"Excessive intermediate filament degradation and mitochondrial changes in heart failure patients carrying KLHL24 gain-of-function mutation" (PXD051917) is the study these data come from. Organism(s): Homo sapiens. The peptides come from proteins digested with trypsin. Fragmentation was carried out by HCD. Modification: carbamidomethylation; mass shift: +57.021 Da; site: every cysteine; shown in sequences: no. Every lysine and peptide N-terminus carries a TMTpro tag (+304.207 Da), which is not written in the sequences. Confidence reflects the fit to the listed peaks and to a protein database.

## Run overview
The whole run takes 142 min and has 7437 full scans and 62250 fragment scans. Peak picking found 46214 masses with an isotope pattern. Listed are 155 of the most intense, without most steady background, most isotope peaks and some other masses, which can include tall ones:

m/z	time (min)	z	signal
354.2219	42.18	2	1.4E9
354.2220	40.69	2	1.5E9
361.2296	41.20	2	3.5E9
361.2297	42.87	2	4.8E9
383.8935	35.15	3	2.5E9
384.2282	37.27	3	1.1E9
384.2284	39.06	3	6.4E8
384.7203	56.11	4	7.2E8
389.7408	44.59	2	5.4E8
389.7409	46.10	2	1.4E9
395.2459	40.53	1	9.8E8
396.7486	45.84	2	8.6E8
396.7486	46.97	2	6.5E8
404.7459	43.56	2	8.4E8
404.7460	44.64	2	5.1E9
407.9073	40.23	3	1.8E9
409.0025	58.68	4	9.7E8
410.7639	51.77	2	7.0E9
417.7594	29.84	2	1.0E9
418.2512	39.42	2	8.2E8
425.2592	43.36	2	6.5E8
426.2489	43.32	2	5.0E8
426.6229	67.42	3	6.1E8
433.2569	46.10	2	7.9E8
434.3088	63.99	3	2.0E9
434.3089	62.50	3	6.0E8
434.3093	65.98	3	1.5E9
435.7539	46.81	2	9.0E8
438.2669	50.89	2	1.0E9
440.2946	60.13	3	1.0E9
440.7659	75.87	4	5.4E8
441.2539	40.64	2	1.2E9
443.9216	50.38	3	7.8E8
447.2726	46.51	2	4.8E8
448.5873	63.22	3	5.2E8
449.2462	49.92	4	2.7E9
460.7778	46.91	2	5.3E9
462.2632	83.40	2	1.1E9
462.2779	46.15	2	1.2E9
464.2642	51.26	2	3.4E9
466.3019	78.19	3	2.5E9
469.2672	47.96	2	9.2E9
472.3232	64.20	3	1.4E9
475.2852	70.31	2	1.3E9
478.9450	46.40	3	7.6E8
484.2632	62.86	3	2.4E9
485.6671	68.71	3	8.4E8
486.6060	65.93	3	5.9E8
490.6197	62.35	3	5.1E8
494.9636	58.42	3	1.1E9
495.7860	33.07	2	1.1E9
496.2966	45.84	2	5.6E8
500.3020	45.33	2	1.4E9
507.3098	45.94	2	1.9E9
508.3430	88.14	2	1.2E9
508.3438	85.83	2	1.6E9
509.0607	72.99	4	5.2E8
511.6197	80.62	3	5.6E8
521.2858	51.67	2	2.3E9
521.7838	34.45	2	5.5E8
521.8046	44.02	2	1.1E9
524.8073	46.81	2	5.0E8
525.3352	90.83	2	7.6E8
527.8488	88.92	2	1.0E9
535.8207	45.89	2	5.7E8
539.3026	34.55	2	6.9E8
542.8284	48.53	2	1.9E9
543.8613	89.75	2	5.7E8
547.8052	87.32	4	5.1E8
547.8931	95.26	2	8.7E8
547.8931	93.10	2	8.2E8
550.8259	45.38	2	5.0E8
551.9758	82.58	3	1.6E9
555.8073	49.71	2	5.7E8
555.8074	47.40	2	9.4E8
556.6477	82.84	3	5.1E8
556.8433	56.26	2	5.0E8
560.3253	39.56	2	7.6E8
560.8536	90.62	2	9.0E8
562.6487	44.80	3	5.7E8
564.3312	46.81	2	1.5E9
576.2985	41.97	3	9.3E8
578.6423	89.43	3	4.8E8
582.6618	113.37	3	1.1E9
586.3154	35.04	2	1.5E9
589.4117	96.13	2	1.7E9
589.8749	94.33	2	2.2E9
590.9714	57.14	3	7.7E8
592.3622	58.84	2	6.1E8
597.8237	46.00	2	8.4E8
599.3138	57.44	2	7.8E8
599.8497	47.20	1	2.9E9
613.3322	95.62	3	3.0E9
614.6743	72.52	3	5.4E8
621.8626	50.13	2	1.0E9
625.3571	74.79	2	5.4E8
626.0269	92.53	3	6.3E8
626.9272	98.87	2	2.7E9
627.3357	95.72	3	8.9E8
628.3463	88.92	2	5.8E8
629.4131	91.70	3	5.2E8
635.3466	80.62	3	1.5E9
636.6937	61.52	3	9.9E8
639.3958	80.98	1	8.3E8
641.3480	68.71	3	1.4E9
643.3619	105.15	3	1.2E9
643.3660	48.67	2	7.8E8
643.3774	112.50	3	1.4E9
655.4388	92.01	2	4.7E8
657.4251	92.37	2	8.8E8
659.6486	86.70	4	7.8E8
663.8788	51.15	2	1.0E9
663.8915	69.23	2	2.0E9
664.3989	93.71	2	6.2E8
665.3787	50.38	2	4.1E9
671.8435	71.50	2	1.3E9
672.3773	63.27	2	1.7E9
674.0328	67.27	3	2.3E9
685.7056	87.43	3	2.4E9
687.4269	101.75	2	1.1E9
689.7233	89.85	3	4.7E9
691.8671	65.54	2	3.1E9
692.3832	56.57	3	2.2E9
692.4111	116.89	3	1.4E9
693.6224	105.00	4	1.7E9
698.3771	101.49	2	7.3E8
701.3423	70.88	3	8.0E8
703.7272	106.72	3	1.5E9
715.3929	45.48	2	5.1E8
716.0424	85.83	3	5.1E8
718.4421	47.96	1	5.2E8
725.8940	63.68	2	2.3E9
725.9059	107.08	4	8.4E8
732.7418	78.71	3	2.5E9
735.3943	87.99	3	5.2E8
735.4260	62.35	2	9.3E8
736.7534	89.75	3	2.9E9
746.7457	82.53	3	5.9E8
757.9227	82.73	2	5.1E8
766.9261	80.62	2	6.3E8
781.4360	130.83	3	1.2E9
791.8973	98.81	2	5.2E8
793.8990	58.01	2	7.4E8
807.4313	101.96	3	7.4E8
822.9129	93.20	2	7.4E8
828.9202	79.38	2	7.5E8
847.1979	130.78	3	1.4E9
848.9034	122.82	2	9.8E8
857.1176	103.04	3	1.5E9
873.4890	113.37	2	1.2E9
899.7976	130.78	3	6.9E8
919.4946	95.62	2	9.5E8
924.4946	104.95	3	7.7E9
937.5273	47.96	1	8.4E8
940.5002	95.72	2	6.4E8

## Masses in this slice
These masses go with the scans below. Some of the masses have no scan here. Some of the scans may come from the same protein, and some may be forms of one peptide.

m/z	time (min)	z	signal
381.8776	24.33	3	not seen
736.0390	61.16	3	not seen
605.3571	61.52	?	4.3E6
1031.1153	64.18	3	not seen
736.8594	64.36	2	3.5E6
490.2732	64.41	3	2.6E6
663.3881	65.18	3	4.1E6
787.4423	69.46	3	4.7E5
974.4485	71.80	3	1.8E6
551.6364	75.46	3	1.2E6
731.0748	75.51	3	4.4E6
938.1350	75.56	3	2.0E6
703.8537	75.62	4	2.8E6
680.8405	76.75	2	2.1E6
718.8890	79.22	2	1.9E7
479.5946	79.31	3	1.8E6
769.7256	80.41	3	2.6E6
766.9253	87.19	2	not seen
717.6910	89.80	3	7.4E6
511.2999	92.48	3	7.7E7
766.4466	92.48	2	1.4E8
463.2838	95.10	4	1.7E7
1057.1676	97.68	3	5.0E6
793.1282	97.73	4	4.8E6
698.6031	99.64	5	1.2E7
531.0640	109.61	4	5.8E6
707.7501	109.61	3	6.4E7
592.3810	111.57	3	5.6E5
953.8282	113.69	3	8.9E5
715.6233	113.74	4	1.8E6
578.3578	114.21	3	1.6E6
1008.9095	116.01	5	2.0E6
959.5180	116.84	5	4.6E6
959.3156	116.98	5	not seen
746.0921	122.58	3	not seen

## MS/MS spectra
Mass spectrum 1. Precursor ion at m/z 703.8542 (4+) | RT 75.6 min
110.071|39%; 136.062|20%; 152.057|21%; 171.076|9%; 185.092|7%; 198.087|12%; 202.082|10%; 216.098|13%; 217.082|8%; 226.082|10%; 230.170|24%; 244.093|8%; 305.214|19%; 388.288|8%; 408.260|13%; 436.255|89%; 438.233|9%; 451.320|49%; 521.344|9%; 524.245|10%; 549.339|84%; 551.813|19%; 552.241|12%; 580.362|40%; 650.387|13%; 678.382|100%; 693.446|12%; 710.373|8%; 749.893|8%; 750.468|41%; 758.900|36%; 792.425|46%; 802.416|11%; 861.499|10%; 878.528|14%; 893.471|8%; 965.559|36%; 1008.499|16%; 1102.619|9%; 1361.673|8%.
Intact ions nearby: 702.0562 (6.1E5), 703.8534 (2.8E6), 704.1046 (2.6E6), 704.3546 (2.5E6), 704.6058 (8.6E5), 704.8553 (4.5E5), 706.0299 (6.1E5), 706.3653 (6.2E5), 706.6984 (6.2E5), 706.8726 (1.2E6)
Putative IDs:
1. MLENTDNSSPSTEHSQGLEK 99%
What each peak is: 110.071 (Imm-H), 185.092 (SP internal), 198.087 (NT-H2O internal), 202.082 (NS internal), 216.098 (NT internal), 217.082 (TD internal), 226.082 (EN-H2O internal), 244.093 (EN internal), 305.214 (cleaved tag), 408.260 (a1+), 436.255 (b1+), 451.320 (y1+), 521.344 (a2+), 549.339 (b2+), 551.813 (y7++), 552.241 (PSTEH internal), 580.362 (y2+), 650.387 (a3+), 678.382 (b3+), 693.446 (y3+), 710.373 (y10++), 749.893 (y11-H2O++), 750.468 (y4+), 758.900 (y11++), 792.425 (b4+), 802.416 (y12++), 861.499 (y5-NH3+), 878.528 (y5+), 893.471 (b5+), 965.559 (y6+), 1008.499 (b6+), 1102.619 (y7+)

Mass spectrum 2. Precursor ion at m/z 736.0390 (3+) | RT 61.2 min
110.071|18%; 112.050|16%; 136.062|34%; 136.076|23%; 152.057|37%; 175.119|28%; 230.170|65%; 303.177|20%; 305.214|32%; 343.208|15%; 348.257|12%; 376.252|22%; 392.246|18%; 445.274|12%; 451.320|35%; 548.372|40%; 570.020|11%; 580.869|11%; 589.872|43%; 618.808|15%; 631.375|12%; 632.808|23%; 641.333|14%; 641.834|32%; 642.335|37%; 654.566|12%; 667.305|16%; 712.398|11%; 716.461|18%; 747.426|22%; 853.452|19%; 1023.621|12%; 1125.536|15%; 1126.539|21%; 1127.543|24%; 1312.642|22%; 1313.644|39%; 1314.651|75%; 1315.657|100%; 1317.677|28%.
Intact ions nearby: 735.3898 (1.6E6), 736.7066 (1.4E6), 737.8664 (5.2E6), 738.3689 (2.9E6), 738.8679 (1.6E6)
Putative IDs:
1. SREDAQGSEMVTCK 90%
What each peak is: 305.214 (cleaved tag), 392.246 (b1+), 451.320 (y1+), 632.808 (b9++), 712.398 (y3+)

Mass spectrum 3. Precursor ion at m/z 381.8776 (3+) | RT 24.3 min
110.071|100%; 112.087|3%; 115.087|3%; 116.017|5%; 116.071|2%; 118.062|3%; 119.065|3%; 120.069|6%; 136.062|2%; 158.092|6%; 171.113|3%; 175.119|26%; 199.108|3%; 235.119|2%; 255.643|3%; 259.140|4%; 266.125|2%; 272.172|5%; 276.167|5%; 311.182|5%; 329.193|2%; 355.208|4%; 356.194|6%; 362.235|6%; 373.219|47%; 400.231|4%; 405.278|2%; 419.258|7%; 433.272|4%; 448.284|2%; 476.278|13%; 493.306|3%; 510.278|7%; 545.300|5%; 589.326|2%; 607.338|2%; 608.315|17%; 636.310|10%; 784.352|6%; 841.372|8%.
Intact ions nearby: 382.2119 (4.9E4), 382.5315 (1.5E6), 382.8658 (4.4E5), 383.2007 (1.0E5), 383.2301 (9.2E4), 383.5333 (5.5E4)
Putative IDs:
1. GASSHQPR 99%
What each peak is: 110.071 (Imm-H), 112.087 (Imm-R-NH3), 158.092 (y1-NH3+), 175.119 (y1+), 266.125 (HQ internal), 272.172 (y2+), 362.235 (b1+), 400.231 (y3+), 405.278 (a2+), 433.272 (b2+), 589.326 (b4-H2O+), 607.338 (b4+)
Probable co-eluting peptide: GGGCHPTR (3+, m/z 382.53): 276.167 (y2+), 373.219 (y3+), 419.258 (b2+), 476.278 (b3+), 510.278 (y4+), 636.310 (b4+), 784.352 (y7+)

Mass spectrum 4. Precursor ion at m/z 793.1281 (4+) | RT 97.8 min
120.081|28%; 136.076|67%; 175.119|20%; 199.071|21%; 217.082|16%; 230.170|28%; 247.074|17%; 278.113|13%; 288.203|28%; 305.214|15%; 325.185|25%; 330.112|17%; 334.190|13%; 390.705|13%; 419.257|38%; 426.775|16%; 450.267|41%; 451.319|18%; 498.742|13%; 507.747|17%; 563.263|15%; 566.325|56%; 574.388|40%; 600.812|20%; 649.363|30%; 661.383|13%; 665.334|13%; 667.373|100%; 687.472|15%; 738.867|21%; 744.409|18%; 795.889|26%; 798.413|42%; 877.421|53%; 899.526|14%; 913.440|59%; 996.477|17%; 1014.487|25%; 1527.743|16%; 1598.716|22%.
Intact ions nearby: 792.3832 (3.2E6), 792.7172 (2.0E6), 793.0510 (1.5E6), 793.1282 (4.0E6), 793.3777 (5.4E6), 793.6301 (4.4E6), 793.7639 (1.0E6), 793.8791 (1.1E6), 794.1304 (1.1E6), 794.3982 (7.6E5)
Putative IDs:
1. NFTMDTESSVYNFEGEDYREK 99%
What each peak is: 120.081 (Imm-F), 136.076 (Imm-Y), 199.071 (DT-H2O internal), 217.082 (DT internal), 247.074 (MD internal), 278.113 (YN internal), 305.214 (cleaved tag), 419.257 (b1+), 450.267 (y4++), 451.319 (y1+), 566.325 (b2+), 600.812 (y7++), 649.363 (b3-H2O+), 665.334 (y8++), 667.373 (b3+), 738.867 (y9++), 795.889 (y10++), 798.413 (b4+), 877.421 (y11++), 899.526 (y4+), 913.440 (b5+), 996.477 (b6-H2O+), 1014.487 (b6+)

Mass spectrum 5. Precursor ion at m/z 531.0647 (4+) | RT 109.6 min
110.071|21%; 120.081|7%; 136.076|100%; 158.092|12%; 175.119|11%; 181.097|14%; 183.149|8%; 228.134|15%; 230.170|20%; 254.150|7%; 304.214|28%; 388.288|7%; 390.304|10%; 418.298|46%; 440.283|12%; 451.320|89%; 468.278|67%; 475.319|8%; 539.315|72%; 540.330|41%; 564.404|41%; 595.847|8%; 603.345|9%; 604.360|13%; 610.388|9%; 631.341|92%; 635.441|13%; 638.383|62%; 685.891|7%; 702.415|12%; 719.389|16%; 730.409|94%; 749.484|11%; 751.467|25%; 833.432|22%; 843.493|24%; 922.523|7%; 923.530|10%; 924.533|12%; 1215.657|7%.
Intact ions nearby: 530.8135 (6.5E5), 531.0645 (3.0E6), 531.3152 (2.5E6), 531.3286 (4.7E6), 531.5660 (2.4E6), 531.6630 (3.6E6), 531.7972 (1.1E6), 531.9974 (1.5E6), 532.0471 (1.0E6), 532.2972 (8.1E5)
Putative IDs:
1. YAVLYQPLFDKR 99%
What each peak is: 120.081 (Imm-F), 136.076 (Imm-Y), 158.092 (y1-NH3+), 175.119 (y1+), 304.214 (y2++), 440.283 (a1+), 468.278 (b1+), 539.315 (b2+), 540.330 (y6++), 595.847 (y7-NH3++), 604.360 (y7++), 610.388 (a3+), 638.383 (b3+), 685.891 (y8++), 751.467 (b4+)

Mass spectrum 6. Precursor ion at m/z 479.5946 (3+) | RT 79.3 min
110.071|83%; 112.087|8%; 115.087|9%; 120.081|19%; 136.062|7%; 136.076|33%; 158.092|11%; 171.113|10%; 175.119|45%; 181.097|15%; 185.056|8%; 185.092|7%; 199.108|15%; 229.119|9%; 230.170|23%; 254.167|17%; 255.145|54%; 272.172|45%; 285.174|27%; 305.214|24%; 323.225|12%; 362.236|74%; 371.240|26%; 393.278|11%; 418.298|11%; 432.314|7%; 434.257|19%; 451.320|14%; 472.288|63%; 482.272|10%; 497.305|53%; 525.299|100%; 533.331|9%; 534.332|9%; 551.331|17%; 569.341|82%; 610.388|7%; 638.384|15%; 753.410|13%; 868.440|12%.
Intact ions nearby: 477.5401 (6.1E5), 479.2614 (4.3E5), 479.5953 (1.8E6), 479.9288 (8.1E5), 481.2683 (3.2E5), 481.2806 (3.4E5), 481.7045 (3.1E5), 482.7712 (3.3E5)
Putative IDs:
1. GYLDDPTVPR 99%
What each peak is: 112.087 (Imm-R-NH3), 136.076 (Imm-Y), 158.092 (y1-NH3+), 171.113 (PT-CO internal), 175.119 (y1+), 181.097 (PT-H2O internal), 199.108 (PT internal), 229.119 (LD internal), 255.145 (y2-NH3+), 272.172 (y2+), 285.174 (y5++), 305.214 (cleaved tag), 362.236 (b1+), 371.240 (y3+), 472.288 (y4+), 497.305 (a2+), 525.299 (b2+), 551.331 (y5-H2O+), 569.341 (y5+), 610.388 (a3+), 638.384 (b3+), 753.410 (b4+), 868.440 (b5+)

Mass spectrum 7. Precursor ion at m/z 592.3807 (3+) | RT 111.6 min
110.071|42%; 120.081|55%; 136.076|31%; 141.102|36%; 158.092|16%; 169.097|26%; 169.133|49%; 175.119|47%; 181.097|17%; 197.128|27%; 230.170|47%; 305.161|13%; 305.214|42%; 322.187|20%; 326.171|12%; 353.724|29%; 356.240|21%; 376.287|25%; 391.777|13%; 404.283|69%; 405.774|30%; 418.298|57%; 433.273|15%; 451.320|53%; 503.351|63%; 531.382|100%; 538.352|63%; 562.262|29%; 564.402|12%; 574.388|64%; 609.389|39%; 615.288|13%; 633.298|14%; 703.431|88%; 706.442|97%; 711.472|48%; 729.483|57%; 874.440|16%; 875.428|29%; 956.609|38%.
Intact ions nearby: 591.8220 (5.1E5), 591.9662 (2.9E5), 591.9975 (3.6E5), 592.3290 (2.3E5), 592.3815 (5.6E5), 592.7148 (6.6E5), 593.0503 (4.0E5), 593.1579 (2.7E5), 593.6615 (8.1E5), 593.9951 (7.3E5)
Putative IDs:
1. LLPTVAGIPASK 99%
What each peak is: 305.214 (cleaved tag), 353.724 (y4++), 418.298 (b1+), 451.320 (y1+), 531.382 (b2+), 538.352 (y2+), 609.389 (y3+), 706.442 (y4+), 711.472 (b4-H2O+), 729.483 (b4+), 956.609 (b7+)

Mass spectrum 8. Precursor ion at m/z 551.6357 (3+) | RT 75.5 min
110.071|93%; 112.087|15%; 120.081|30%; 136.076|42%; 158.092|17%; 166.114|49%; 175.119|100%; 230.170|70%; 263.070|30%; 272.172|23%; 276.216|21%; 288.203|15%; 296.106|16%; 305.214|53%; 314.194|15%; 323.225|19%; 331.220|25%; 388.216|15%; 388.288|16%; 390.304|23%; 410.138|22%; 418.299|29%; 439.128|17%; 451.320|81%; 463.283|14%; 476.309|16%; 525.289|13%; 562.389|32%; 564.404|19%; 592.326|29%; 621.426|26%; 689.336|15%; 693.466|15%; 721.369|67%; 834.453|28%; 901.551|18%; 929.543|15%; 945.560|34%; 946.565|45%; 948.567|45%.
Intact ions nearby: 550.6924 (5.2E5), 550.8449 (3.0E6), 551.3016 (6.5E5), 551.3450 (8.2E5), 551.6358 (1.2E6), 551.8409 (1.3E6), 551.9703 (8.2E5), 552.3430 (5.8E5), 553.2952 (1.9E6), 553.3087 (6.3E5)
Putative IDs:
1. SAEELIYPDRR 99%
What each peak is: 112.087 (Imm-R-NH3), 136.076 (Imm-Y), 158.092 (y1-NH3+), 166.114 (y2++), 175.119 (y1+), 305.214 (cleaved tag), 314.194 (y2-NH3+), 331.220 (y2+), 463.283 (b2+), 525.289 (y4-H2O+), 592.326 (b3+), 689.336 (y5-NH3+), 721.369 (b4+), 834.453 (b5+)

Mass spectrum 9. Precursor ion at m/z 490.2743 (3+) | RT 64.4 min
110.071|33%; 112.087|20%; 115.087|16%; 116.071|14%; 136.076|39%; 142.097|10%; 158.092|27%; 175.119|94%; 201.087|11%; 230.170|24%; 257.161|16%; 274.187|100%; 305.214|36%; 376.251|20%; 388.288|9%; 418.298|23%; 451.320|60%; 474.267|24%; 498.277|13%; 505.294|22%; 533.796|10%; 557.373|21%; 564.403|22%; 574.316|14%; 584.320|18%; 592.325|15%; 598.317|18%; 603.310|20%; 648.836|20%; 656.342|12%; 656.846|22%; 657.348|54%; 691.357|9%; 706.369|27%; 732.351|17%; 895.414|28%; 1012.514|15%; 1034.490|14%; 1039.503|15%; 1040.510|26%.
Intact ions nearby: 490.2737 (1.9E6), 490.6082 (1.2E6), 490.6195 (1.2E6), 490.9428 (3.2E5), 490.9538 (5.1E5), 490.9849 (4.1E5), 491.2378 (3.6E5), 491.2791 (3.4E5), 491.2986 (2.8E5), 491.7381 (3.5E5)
Putative IDs:
1. LRYEEAEVR 99%
What each peak is: 112.087 (Imm-R-NH3), 136.076 (Imm-Y), 158.092 (y1-NH3+), 175.119 (y1+), 201.087 (EA internal), 257.161 (y2-NH3+), 274.187 (y2+), 305.214 (cleaved tag), 418.298 (b1+), 474.267 (y4+), 498.277 (b5++), 533.796 (b6++), 557.373 (b2-NH3+), 598.317 (b7++), 603.310 (y5+), 732.351 (y6+), 895.414 (y7+), 1034.490 (y8-NH3+)

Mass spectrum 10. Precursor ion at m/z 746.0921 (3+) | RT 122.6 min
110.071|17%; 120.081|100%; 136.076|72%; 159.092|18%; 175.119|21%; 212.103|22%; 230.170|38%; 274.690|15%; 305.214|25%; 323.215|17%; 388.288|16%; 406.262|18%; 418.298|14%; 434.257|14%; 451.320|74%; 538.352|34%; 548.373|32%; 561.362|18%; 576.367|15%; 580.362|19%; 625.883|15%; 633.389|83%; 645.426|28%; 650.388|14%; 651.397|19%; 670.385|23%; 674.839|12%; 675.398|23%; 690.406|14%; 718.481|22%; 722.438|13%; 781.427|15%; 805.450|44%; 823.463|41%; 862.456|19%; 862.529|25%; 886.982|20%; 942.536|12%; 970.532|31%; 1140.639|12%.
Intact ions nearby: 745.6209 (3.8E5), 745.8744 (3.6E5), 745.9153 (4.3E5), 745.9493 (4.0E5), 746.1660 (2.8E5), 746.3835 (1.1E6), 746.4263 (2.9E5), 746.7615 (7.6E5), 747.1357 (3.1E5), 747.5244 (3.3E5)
Putative IDs:
1. FLGSGGFIGYAPNLSK 90%
What each peak is: 120.081 (Imm-F), 136.076 (Imm-Y), 212.103 (PN internal), 305.214 (cleaved tag), 451.320 (y1+), 538.352 (y2+), 805.450 (b6-H2O+), 823.463 (b6+), 862.529 (y5+), 942.536 (a7+), 970.532 (b7+), 1140.639 (b9+)

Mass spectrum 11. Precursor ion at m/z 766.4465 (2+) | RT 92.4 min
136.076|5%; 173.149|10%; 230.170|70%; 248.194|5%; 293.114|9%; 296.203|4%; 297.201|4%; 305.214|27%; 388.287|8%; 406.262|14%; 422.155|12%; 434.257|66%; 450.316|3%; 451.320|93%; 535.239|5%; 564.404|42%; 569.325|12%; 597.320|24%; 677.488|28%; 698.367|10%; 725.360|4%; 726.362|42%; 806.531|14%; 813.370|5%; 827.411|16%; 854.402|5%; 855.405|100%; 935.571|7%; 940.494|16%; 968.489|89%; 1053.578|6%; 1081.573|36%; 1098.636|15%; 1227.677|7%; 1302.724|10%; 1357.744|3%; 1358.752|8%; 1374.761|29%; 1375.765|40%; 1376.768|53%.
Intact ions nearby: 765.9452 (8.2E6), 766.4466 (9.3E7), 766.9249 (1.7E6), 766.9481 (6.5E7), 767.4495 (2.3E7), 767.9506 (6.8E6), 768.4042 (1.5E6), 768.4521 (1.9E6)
Putative IDs:
1. EYEELIK 99%
What each peak is: 136.076 (Imm-Y), 293.114 (YE internal), 305.214 (cleaved tag), 406.262 (a1+), 422.155 (YEE internal), 434.257 (b1+), 451.320 (y1+), 535.239 (YEEL internal), 564.404 (y2+), 569.325 (a2+), 597.320 (b2+), 677.488 (y3+), 698.367 (a3+), 726.362 (b3+), 806.531 (y4+), 827.411 (a4+), 855.405 (b4+), 935.571 (y5+), 940.494 (a5+), 968.489 (b5+), 1053.578 (a6+), 1081.573 (b6+), 1098.636 (y6+)

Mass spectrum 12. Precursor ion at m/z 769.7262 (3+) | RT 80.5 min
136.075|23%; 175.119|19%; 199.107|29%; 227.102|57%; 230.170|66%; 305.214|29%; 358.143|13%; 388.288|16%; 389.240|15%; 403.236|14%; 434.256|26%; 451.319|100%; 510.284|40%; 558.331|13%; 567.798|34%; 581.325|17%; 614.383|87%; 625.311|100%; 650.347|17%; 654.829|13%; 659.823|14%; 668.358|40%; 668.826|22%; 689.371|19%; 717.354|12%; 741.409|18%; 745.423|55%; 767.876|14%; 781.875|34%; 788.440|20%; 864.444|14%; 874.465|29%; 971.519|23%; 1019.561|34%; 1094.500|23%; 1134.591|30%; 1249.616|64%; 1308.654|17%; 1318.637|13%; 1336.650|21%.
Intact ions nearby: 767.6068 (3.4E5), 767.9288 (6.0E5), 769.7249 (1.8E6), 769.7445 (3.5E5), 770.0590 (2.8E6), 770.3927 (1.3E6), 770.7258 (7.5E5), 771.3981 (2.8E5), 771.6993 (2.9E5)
Putative IDs:
1. RNMVVDDDSPEMYK 99%
What each peak is: 136.075 (Imm-Y), 199.107 (PE-CO internal), 227.102 (PE internal), 305.214 (cleaved tag), 358.143 (PEM internal), 403.236 (b4++), 451.319 (y1+), 510.284 (b6++), 558.331 (b2-NH3+), 567.798 (b7++), 614.383 (y2+), 625.311 (b8++), 659.823 (b9-H2O++), 668.826 (b9++), 689.371 (b3-NH3+), 717.354 (b10++), 745.423 (y3+), 781.875 (b11++), 788.440 (b4-NH3+), 874.465 (y4+), 971.519 (y5+), 1019.561 (b6+), 1134.591 (b7+), 1249.616 (b8+), 1308.654 (a9+), 1318.637 (b9-H2O+), 1336.650 (b9+)

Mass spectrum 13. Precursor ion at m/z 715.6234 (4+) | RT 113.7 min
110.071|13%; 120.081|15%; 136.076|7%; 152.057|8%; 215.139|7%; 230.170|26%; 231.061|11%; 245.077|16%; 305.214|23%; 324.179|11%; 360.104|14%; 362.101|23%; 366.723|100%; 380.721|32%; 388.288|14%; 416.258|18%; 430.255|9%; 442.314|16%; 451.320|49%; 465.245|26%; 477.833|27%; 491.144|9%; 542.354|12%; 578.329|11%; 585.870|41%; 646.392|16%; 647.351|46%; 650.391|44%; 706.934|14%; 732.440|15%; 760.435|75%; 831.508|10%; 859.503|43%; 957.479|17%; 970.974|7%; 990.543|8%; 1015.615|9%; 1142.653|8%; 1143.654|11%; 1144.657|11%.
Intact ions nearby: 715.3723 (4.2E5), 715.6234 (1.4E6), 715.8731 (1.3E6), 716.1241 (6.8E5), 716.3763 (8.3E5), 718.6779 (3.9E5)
Putative IDs:
1. CLS[Phospho]LVMDDEIESEAKK 99%
What each peak is: 231.061 (DD internal), 245.077 (DE internal), 305.214 (cleaved tag), 360.104 (DDE internal), 362.101 (MDD internal), 442.314 (y2++), 451.320 (y1+), 465.245 (b1+), 477.833 (y3++), 491.144 (MDDE internal), 542.354 (y4++), 578.329 (b2+), 585.870 (y5++), 647.351 (b3-H3PO4+), 650.391 (y6++), 706.934 (y7++), 760.435 (b4-H3PO4+), 859.503 (b5-H3PO4+), 957.479 (b5+), 990.543 (b6-H3PO4+)

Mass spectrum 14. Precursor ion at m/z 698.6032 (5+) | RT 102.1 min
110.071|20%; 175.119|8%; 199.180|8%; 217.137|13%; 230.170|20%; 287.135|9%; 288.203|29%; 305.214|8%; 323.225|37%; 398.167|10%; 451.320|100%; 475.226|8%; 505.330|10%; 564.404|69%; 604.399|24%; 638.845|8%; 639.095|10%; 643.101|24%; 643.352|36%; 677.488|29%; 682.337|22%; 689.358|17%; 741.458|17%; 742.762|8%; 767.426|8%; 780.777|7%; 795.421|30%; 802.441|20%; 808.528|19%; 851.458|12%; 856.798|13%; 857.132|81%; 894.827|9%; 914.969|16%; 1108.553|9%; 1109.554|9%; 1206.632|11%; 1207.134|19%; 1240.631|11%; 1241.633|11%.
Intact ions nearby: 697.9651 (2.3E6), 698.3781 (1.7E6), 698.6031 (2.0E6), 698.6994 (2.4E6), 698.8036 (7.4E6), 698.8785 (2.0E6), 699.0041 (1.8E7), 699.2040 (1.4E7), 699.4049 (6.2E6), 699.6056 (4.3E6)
Putative IDs: no peptide assigned

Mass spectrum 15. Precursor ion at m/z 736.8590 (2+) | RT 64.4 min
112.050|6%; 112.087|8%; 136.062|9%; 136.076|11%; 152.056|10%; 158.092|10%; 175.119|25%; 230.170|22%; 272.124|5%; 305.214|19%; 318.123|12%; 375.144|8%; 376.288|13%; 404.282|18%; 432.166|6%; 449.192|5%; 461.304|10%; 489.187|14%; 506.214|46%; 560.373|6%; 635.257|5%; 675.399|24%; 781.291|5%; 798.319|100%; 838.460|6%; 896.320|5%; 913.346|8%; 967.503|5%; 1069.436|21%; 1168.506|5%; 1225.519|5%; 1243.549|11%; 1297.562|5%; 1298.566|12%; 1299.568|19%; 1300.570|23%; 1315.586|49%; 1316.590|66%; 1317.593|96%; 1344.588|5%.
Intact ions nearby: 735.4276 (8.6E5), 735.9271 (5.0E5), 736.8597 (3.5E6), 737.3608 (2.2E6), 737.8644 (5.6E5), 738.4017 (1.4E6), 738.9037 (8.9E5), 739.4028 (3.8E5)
Putative IDs:
1. VGVDYEGGGCR 99%
What each peak is: 112.087 (Imm-R-NH3), 136.076 (Imm-Y), 158.092 (y1-NH3+), 175.119 (y1+), 272.124 (GVD internal), 305.214 (cleaved tag), 318.123 (y2-NH3+), 375.144 (y3-NH3+), 376.288 (a1+), 404.282 (b1+), 432.166 (y4-NH3+), 449.192 (y4+), 461.304 (b2+), 489.187 (y5-NH3+), 506.214 (y5+), 560.373 (b3+), 635.257 (y6+), 675.399 (b4+), 781.291 (y7-NH3+), 798.319 (y7+), 838.460 (b5+), 896.320 (y8-NH3+), 913.346 (y8+), 967.503 (b6+), 1069.436 (y10+)

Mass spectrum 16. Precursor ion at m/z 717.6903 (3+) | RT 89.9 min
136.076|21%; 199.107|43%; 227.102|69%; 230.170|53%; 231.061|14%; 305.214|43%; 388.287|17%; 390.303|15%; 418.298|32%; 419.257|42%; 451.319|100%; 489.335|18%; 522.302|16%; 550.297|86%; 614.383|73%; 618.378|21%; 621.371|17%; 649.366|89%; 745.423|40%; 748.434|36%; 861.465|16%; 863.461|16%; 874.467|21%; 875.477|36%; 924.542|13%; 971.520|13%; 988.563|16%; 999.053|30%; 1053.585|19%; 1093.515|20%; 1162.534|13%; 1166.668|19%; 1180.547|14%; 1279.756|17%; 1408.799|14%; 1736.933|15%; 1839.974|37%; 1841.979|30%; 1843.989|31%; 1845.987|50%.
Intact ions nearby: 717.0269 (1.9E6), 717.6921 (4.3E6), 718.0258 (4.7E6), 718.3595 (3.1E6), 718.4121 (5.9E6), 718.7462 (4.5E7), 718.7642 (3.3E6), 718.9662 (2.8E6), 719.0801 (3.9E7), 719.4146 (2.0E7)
Against scan 12, the neutral mass is about 156.11 Da lighter. The peaks in common include that scan's y1+, y2+, y3+, y4+ and y5+. Moved by the same mass: scan 12's b6+ to 863.461 (b5+ here), b8+ to 1093.515 (b7+ here), b9+ to 1180.547 (b8+ here).
Putative IDs:
1. NMVVDDDSPEMYK 99%
What each peak is: 136.076 (Imm-Y), 199.107 (PE-CO internal), 227.102 (PE internal), 231.061 (DD internal), 305.214 (cleaved tag), 419.257 (b1+), 451.319 (y1+), 522.302 (a2+), 550.297 (b2+), 614.383 (y2+), 621.371 (a3+), 649.366 (b3+), 745.423 (y3+), 748.434 (b4+), 863.461 (b5+), 874.467 (y4+), 971.520 (y5+), 1093.515 (b7+), 1162.534 (b8-H2O+), 1180.547 (b8+)

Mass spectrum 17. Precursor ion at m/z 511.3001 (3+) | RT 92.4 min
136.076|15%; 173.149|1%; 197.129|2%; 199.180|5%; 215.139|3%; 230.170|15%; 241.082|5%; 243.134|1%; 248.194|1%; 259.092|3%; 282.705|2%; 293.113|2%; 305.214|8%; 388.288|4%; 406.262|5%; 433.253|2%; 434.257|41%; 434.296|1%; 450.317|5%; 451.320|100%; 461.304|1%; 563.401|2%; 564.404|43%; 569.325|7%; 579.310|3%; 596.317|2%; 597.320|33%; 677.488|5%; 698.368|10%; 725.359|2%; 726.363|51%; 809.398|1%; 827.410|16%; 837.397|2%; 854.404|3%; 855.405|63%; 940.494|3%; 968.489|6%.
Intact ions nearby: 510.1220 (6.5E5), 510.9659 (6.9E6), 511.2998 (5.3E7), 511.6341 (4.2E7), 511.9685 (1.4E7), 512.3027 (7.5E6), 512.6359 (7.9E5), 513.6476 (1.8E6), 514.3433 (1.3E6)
Same neutral mass as scan 11, at another charge and at about the same time. Shared peaks include that scan's b1+, b2+, b3+, b4+, b5+, y1+, y2+ and y3+.
Putative IDs:
1. EYEELIK 99%
What each peak is: 136.076 (Imm-Y), 215.139 (EL-CO internal), 241.082 (EE-H2O internal), 243.134 (EL internal), 259.092 (EE internal), 282.705 (y2++), 293.113 (YE internal), 305.214 (cleaved tag), 406.262 (a1+), 434.257 (b1+), 434.296 (y1-NH3+), 451.320 (y1+), 564.404 (y2+), 569.325 (a2+), 579.310 (b2-H2O+), 597.320 (b2+), 677.488 (y3+), 698.368 (a3+), 726.363 (b3+), 827.410 (a4+), 837.397 (b4-H2O+), 855.405 (b4+), 940.494 (a5+), 968.489 (b5+)

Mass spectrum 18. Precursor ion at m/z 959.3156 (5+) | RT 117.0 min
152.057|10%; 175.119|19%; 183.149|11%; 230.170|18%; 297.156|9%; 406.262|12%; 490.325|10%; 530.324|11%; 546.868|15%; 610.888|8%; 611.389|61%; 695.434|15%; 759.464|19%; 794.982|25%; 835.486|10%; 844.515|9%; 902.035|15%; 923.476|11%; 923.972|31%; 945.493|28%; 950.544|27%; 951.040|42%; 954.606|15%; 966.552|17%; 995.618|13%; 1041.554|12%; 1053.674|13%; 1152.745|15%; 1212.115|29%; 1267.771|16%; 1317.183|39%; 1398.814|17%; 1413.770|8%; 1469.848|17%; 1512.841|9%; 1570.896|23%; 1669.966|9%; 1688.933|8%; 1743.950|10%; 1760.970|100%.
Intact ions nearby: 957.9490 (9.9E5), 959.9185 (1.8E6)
Putative IDs:
1. EIKIEPAQAVDEVEPLPEDYYTRPVNLTEVTTLQQR 90%
What each peak is: 175.119 (y1+), 297.156 (PAQ internal), 406.262 (a1+), 490.325 (b3++), 546.868 (b4++), 611.389 (b5++), 695.434 (b7++), 759.464 (b8++), 794.982 (b9++), 844.515 (b10++), 902.035 (b11++), 966.552 (b12++), 1041.554 (y17++), 1212.115 (y20++), 1317.183 (y22++)

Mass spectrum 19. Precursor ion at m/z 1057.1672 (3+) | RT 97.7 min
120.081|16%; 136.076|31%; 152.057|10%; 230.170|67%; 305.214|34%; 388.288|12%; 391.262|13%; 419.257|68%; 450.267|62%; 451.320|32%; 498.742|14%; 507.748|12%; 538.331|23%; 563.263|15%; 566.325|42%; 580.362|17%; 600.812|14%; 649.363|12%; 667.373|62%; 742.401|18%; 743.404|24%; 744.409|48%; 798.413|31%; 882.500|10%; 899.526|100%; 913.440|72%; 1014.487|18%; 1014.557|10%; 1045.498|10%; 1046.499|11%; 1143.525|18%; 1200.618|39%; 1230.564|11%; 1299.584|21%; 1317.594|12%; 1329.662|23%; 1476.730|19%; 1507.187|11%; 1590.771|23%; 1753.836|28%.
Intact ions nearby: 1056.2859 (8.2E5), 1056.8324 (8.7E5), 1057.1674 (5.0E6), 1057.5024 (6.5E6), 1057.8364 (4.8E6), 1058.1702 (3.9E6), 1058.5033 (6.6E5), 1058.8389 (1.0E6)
Same neutral mass as scan 4, in a different charge state and at about the same time. Shared peaks include that scan's b3+, b4+, b5+, b6+, y1+, y4+, y4++ and y7++.
Putative IDs:
1. NFTMDTESSVYNFEGEDYREK 99%
What each peak is: 120.081 (Imm-F), 136.076 (Imm-Y), 305.214 (cleaved tag), 391.262 (a1+), 419.257 (b1+), 450.267 (y4++), 451.320 (y1+), 538.331 (a2+), 566.325 (b2+), 580.362 (y2+), 600.812 (y7++), 649.363 (b3-H2O+), 667.373 (b3+), 798.413 (b4+), 882.500 (y4-NH3+), 899.526 (y4+), 913.440 (b5+), 1014.487 (b6+), 1014.557 (y5+), 1143.525 (b7+), 1200.618 (y7+), 1230.564 (b8+), 1299.584 (b9-H2O+), 1317.594 (b9+), 1329.662 (y8+), 1476.730 (y9+), 1590.771 (y10+), 1753.836 (y11+)

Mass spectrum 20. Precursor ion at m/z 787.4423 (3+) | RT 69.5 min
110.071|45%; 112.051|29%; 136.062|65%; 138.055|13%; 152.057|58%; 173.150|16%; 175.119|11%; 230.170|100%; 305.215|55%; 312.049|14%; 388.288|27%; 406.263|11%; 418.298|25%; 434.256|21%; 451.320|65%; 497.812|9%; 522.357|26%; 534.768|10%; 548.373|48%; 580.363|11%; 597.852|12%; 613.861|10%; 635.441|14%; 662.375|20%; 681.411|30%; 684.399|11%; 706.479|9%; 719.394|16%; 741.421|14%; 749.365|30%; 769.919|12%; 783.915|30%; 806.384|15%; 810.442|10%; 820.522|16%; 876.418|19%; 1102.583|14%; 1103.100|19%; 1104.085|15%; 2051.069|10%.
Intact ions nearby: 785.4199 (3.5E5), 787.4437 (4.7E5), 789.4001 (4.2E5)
Putative IDs:
1. KQEAEENEITEK 99%
What each peak is: 305.215 (cleaved tag), 451.320 (y1+), 497.812 (b3++), 580.363 (y2+), 597.852 (b5++), 662.375 (b6++), 681.411 (y3+), 719.394 (b7++), 783.915 (b8++)

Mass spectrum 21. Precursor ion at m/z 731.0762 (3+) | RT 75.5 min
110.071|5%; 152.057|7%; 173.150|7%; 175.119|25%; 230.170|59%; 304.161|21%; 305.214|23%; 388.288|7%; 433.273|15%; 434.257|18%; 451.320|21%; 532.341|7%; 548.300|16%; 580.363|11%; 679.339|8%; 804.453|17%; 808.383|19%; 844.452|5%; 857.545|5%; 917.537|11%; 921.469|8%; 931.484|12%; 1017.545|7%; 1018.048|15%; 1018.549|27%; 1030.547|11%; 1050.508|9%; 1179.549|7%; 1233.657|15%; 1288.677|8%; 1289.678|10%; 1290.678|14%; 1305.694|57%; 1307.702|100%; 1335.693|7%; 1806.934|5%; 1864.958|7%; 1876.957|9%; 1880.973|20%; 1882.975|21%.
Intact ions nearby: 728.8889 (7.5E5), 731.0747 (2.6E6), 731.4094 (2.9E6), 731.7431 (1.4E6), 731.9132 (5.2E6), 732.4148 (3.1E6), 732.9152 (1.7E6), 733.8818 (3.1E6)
Putative IDs:
1. ENMELEEKEK 99%
What each peak is: 305.214 (cleaved tag), 434.257 (b1+), 451.320 (y1+), 548.300 (b2+), 580.363 (y2+), 679.339 (b3+), 808.383 (b4+), 921.469 (b5+), 1050.508 (b6+), 1179.549 (b7+)
Probable co-eluting peptide: QVSGQLLEER (2+, m/z 731.91): 175.119 (y1+), 304.161 (y2+), 532.341 (b2+), 804.453 (b5+), 844.452 (y7+), 917.537 (b6+), 931.484 (y8+), 1030.547 (y9+)

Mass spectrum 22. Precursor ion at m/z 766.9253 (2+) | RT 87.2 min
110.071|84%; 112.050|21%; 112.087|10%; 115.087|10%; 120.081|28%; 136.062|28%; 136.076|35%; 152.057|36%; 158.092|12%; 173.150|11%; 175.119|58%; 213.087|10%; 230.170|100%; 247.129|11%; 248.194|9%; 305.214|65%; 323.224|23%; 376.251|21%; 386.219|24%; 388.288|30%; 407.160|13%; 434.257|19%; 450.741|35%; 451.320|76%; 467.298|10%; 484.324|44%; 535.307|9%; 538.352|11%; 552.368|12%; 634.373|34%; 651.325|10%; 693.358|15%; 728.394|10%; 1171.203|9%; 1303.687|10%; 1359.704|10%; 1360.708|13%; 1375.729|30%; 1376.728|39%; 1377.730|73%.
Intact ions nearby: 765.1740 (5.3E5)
Putative IDs:
1. EQMLNEPLVR 90%
What each peak is: 112.087 (Imm-R-NH3), 158.092 (y1-NH3+), 175.119 (y1+), 305.214 (cleaved tag), 434.257 (b1+), 467.298 (y4-NH3+), 484.324 (y4+), 693.358 (b3+)

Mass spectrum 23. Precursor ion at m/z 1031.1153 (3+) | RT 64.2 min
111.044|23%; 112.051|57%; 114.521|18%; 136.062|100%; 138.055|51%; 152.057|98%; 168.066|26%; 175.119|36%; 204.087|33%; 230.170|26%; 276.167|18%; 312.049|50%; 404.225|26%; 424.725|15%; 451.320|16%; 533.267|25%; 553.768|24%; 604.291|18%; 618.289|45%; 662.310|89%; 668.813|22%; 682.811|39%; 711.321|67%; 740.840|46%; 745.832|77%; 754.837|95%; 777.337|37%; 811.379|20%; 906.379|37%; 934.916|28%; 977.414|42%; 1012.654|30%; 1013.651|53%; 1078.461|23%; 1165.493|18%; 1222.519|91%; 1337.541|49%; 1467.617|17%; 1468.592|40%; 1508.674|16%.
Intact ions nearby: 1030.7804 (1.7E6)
Putative IDs:
1. REEEEEEEGSIMN[Deamidated]GSTAEDEEQTR as its M+2 isotope 90%
What each peak is: 175.119 (y1+), 276.167 (y2+), 404.225 (y3+), 424.725 (b4++), 533.267 (y4+), 553.768 (b6++), 618.289 (b7++), 662.310 (y5+), 682.811 (b8++), 711.321 (b9++), 745.832 (b10-H2O++), 754.837 (b10++), 777.337 (y6+), 811.379 (b11++), 906.379 (y7+), 977.414 (y8+), 1078.461 (y9+), 1165.493 (y10+), 1222.519 (y11+), 1337.541 (y12+), 1468.592 (y13+), 1508.674 (b10+)

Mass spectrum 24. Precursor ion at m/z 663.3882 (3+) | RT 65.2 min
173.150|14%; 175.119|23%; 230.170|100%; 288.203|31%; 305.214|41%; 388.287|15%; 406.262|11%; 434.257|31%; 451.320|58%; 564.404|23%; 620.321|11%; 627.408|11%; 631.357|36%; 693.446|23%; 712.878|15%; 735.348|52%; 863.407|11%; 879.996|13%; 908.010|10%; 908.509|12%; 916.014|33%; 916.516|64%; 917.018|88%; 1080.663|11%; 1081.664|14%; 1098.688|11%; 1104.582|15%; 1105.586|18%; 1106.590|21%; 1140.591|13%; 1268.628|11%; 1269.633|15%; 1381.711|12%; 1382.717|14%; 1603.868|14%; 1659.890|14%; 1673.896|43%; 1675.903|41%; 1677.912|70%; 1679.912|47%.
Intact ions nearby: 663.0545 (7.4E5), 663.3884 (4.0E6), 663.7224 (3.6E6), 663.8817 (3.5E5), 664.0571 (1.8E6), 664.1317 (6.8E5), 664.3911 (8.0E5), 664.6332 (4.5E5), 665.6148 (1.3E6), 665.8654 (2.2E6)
Putative IDs:
1. EGEDQKEIK 99%
What each peak is: 305.214 (cleaved tag), 406.262 (a1+), 434.257 (b1+), 451.320 (y1+), 564.404 (y2+), 620.321 (b3+), 627.408 (y5++), 693.446 (y3+), 712.878 (b7++), 735.348 (b4+), 863.407 (b5+)

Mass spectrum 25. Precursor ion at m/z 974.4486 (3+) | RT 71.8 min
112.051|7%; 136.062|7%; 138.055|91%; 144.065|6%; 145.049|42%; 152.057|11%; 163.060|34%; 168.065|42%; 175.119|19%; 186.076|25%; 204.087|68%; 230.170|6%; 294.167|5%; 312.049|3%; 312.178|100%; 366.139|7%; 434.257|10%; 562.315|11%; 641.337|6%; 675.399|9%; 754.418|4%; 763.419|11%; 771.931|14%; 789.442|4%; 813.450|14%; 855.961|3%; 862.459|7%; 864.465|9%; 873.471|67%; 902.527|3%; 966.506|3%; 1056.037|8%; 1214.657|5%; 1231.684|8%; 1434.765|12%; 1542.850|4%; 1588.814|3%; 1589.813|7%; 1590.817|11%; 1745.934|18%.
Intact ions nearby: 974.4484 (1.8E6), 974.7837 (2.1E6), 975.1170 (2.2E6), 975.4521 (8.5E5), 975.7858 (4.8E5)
Putative IDs:
1. EQIN[Glycan:HexNAc2Hex6]ITLDHR 90%
What each peak is: 138.055 (HexNAc fragment), 144.065 (HexNAc fragment), 168.065 (HexNAc-2H2O), 175.119 (y1+), 186.076 (HexNAc-H2O), 204.087 (HexNAc), 294.167 (y2-H2O+), 312.178 (y2+), 366.139 (HexHexNAc), 434.257 (b1+), 562.315 (b2+), 641.337 (y5+), 675.399 (b3+), 754.418 (y6+), 771.931 (Y0++), 789.442 (b4+), 873.471 (Y1++), 902.527 (b5+), 1056.037 (Y3++), 1214.657 (b8-NH3+), 1231.684 (b8+), 1542.850 (Y0+), 1745.934 (Y1+)

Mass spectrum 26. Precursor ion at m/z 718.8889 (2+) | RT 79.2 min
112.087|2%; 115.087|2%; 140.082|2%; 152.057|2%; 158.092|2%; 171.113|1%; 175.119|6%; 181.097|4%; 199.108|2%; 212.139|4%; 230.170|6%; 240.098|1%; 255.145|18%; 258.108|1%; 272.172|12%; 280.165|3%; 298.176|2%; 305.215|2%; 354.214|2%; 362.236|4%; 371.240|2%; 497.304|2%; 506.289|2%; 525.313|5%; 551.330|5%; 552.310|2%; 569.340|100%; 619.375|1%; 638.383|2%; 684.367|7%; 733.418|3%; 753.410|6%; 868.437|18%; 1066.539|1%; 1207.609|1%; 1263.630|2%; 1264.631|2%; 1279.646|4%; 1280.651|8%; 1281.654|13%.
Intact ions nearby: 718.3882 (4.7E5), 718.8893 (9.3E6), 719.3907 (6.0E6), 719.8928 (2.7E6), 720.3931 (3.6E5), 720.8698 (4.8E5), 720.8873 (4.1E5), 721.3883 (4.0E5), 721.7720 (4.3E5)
Same neutral mass as scan 6, at another charge and at about the same time. The peaks in common include scan 6's b1+, b3+, b4+, b5+, y1+, y2+, y3+ and y5+.
Putative IDs:
1. GYLDDPTVPR 99%
What each peak is: 112.087 (Imm-R-NH3), 158.092 (y1-NH3+), 171.113 (PT-CO internal), 175.119 (y1+), 181.097 (PT-H2O internal), 199.108 (PT internal), 255.145 (y2-NH3+), 272.172 (y2+), 280.165 (PTV-H2O internal), 298.176 (PTV internal), 305.215 (cleaved tag), 354.214 (y3-NH3+), 362.236 (b1+), 371.240 (y3+), 497.304 (a2+), 551.330 (y5-H2O+), 552.310 (y5-NH3+), 569.340 (y5+), 638.383 (b3+), 684.367 (y6+), 753.410 (b4+), 868.437 (b5+), 1066.539 (b7+)

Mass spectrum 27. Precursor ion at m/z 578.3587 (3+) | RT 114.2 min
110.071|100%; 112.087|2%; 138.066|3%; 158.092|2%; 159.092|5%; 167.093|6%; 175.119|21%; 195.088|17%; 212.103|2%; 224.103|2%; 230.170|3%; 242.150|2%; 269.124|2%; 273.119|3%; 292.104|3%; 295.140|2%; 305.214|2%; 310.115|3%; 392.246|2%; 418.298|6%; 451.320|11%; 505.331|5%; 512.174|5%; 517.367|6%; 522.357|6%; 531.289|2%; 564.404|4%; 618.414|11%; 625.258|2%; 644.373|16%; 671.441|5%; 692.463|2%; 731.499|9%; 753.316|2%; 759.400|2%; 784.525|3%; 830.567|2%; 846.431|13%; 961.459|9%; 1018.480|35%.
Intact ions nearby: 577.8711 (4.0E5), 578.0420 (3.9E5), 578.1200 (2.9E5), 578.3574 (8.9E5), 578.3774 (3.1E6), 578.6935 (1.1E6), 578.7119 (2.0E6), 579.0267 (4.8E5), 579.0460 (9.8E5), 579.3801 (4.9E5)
Putative IDs:
1. IVPGLPSGWAK 90%
What each peak is: 159.092 (Imm-W), 305.214 (cleaved tag), 418.298 (b1+), 451.320 (y1+), 505.331 (y2-NH3+), 517.367 (b2+), 522.357 (y2+), 671.441 (b4+), 784.525 (b5+)

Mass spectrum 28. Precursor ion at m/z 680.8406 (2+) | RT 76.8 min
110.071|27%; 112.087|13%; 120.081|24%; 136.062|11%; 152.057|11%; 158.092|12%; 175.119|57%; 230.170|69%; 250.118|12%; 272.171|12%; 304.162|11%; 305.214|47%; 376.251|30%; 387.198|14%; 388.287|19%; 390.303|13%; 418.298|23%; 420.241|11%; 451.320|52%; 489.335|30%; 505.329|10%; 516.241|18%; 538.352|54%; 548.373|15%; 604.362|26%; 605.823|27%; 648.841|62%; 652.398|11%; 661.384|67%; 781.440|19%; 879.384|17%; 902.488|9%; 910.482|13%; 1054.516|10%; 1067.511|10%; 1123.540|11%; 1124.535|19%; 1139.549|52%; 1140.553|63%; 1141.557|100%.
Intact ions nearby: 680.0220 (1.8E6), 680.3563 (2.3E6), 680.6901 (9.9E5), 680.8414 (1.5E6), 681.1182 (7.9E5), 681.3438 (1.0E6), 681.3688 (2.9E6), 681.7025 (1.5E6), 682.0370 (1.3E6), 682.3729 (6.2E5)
Putative IDs:
1. LSFEEM[Oxidation]ER 99%
What each peak is: 112.087 (Imm-R-NH3), 120.081 (Imm-F), 158.092 (y1-NH3+), 175.119 (y1+), 304.162 (y2+), 305.214 (cleaved tag), 387.198 (y3-CH4SO+), 390.303 (a1+), 418.298 (b1+), 505.329 (b2+), 516.241 (y4-CH4SO+), 648.841 (prec-CH4SO++), 652.398 (b3+), 781.440 (b4+), 879.384 (y7-CH4SO+), 910.482 (b5+)

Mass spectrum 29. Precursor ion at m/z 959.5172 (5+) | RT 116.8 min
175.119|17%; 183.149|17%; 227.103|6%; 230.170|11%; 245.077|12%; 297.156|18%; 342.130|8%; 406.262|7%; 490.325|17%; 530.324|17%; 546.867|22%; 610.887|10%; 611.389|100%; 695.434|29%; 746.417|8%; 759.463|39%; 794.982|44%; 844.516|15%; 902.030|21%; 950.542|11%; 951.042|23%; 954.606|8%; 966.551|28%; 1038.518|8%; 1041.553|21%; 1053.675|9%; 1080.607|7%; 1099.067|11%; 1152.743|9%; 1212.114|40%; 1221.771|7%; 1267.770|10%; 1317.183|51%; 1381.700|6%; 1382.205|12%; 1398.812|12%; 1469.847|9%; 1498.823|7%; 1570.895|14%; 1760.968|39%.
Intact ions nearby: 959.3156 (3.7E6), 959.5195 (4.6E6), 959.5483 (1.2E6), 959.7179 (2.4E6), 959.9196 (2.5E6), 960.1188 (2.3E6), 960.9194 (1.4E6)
Putative IDs:
1. EIKIEPAQAVDEVEPLPEDYYTRPVNLTEVTTLQQR as its M+1 isotope 90%
What each peak is: 175.119 (y1+), 227.103 (EP internal), 245.077 (DE internal), 297.156 (PAQ internal), 342.130 (PED internal), 406.262 (a1+), 490.325 (b3++), 546.867 (b4++), 611.389 (b5++), 695.434 (b7++), 746.417 (y6+), 759.463 (b8++), 794.982 (b9++), 844.516 (b10++), 902.030 (b11++), 966.551 (b12++), 1041.553 (y17++), 1080.607 (b14++), 1099.067 (y18++), 1212.114 (y20++), 1221.771 (b5+), 1317.183 (y22++), 1381.700 (y23++), 1382.205 (y23++ isotope), 1498.823 (y13+)

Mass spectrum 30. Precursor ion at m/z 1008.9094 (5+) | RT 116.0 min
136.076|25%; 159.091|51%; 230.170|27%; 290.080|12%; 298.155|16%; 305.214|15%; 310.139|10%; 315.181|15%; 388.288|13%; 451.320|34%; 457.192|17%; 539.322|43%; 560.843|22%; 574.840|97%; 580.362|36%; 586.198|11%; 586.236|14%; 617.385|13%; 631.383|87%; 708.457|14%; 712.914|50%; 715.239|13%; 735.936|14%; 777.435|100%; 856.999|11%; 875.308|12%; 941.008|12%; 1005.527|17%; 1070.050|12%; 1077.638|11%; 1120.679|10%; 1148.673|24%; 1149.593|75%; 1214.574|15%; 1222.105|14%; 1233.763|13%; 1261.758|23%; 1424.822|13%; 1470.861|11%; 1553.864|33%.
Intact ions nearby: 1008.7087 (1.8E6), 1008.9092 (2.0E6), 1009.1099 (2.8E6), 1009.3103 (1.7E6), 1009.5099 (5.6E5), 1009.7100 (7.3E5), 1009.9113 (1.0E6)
Putative IDs:
1. EIINAIYEPTEEECEWKPDEEDEISEELKEK 60%
What each peak is: 136.076 (Imm-Y), 159.091 (Imm-W), 305.214 (cleaved tag), 451.320 (y1+), 457.192 (EPTE internal), 580.362 (y2+), 586.198 (PDEED internal), 586.236 (PTEEE internal), 715.239 (PDEEDE internal), 735.936 (y7++), 856.999 (y9++), 1149.593 (y14++), 1470.861 (y7+)

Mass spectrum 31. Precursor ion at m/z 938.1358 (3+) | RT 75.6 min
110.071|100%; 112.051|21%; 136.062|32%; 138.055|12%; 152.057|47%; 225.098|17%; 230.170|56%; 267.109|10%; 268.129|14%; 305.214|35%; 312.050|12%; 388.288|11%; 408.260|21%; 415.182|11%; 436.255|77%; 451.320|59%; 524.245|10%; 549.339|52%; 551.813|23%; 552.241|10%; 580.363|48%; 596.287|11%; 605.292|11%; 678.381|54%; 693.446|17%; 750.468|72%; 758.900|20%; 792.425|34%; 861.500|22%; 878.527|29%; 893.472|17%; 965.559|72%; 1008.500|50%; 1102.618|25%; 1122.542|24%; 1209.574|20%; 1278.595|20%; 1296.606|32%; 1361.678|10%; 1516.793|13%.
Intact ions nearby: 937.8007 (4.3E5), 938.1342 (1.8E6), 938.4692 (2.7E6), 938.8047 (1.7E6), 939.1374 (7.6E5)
The same neutral mass as scan 1, in a different charge state and at about the same time. Shared peaks include that scan's y2+, y3+, y4+, y5+, y6+, y7+, y7++ and y11++.
Putative IDs:
1. MLENTDNSSPSTEHSQGLEK 99%
What each peak is: 110.071 (Imm-H), 225.098 (HS internal), 267.109 (EH internal), 305.214 (cleaved tag), 408.260 (a1+), 415.182 (PSTE internal), 436.255 (b1+), 451.320 (y1+), 549.339 (b2+), 551.813 (y7++), 552.241 (PSTEH internal), 580.363 (y2+), 678.381 (b3+), 693.446 (y3+), 750.468 (y4+), 758.900 (y11++), 792.425 (b4+), 861.500 (y5-NH3+), 878.527 (y5+), 893.472 (b5+), 965.559 (y6+), 1008.500 (b6+), 1102.618 (y7+), 1122.542 (b7+), 1209.574 (b8+), 1278.595 (b9-H2O+), 1296.606 (b9+), 1516.793 (y11+)

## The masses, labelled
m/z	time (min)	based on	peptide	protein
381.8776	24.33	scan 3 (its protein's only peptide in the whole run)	GASSHQPR	N4BP1 (rests on one peptide)
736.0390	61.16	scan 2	SREDAQGSEMVTCK	GAN
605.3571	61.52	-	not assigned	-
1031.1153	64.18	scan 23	REEEEEEEGSIMN[Deamidated]GSTAEDEEQTR as its M+2 isotope	NEXN
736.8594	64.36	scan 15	VGVDYEGGGCR	PLOD1
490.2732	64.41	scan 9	LRYEEAEVR	USP8
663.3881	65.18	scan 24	EGEDQKEIK	DCTN4
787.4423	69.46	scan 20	KQEAEENEITEK	USP8
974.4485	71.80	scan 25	EQIN[Glycan:HexNAc2Hex6]ITLDHR	PLOD1
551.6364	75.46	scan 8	SAEELIYPDRR	PLOD1
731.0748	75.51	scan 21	ENMELEEKEK	SMARCA5
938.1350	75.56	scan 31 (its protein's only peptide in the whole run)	MLENTDNSSPSTEHSQGLEK	ZC3HAV1L (rests on one peptide)
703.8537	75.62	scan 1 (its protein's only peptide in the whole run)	MLENTDNSSPSTEHSQGLEK	ZC3HAV1L (rests on one peptide)
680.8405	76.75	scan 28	LSFEEM[Oxidation]ER	NEXN
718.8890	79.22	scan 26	GYLDDPTVPR	G6PD
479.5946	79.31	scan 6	GYLDDPTVPR	G6PD
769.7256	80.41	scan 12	RNMVVDDDSPEMYK	NEXN
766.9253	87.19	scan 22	EQMLNEPLVR	GAN
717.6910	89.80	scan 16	NMVVDDDSPEMYK	NEXN
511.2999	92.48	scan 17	EYEELIK	NEXN
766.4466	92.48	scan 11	EYEELIK	NEXN
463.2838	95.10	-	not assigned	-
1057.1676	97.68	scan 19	NFTMDTESSVYNFEGEDYREK	SMARCA5
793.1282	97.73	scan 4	NFTMDTESSVYNFEGEDYREK	SMARCA5
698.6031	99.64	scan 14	not assigned	-
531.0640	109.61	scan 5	YAVLYQPLFDKR	NAP1L1
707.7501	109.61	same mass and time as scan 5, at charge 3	YAVLYQPLFDKR	NAP1L1
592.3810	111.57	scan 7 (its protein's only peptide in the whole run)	LLPTVAGIPASK	L3MBTL3 (rests on one peptide)
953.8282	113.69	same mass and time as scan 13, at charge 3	CLS[Phospho]LVMDDEIESEAKK	NEXN
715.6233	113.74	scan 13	CLS[Phospho]LVMDDEIESEAKK	NEXN
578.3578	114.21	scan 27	IVPGLPSGWAK	USP8
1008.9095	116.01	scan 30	EIINAIYEPTEEECEWKPDEEDEISEELKEK (uncertain)	NAP1L1, if the peptide is right
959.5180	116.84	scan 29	EIKIEPAQAVDEVEPLPEDYYTRPVNLTEVTTLQQR as its M+1 isotope	DCTN4
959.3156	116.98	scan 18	EIKIEPAQAVDEVEPLPEDYYTRPVNLTEVTTLQQR	DCTN4
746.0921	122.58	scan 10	FLGSGGFIGYAPNLSK	PLOD1

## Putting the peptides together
- Scans 2 and 22: 2 peptides of Gigaxonin (GAN, Q9H2C0). These scans cover residues 233-242 and 478-491 of its 597 residues.
- Scans 4, 19 and 21: 2 peptides of SWI/SNF-related matrix-associated actin-dependent regulator of chromatin subfamily A member 5 (SMARCA5, O60264). These scans cover residues 702-722 and 1011-1020 of its 1052 residues.
- Scans 8, 10, 15 and 25: 4 peptides of Procollagen-lysine,2-oxoglutarate 5-dioxygenase 1 (PLOD1, Q02809). These scans cover residues 127-137, 151-166, 194-203 and 671-681 of its 727 residues.
- Scans 9, 20 and 27: 3 peptides of Ubiquitin carboxyl-terminal hydrolase 8 (USP8, P40818). These scans cover residues 111-119, 506-517 and 647-657 of its 1118 residues.
- Scans 11, 12, 13, 16, 17, 23 and 28: 6 peptides of Nexilin (NEXN, Q0ZGT2). These scans cover residues 224-239, 312-319, 349-362, 430-436 and 555-578 of its 675 residues.
- Scans 18, 24 and 29: 2 peptides of Dynactin subunit 4 (DCTN4, Q9UJW0). These scans cover residues 207-248 of its 460 residues.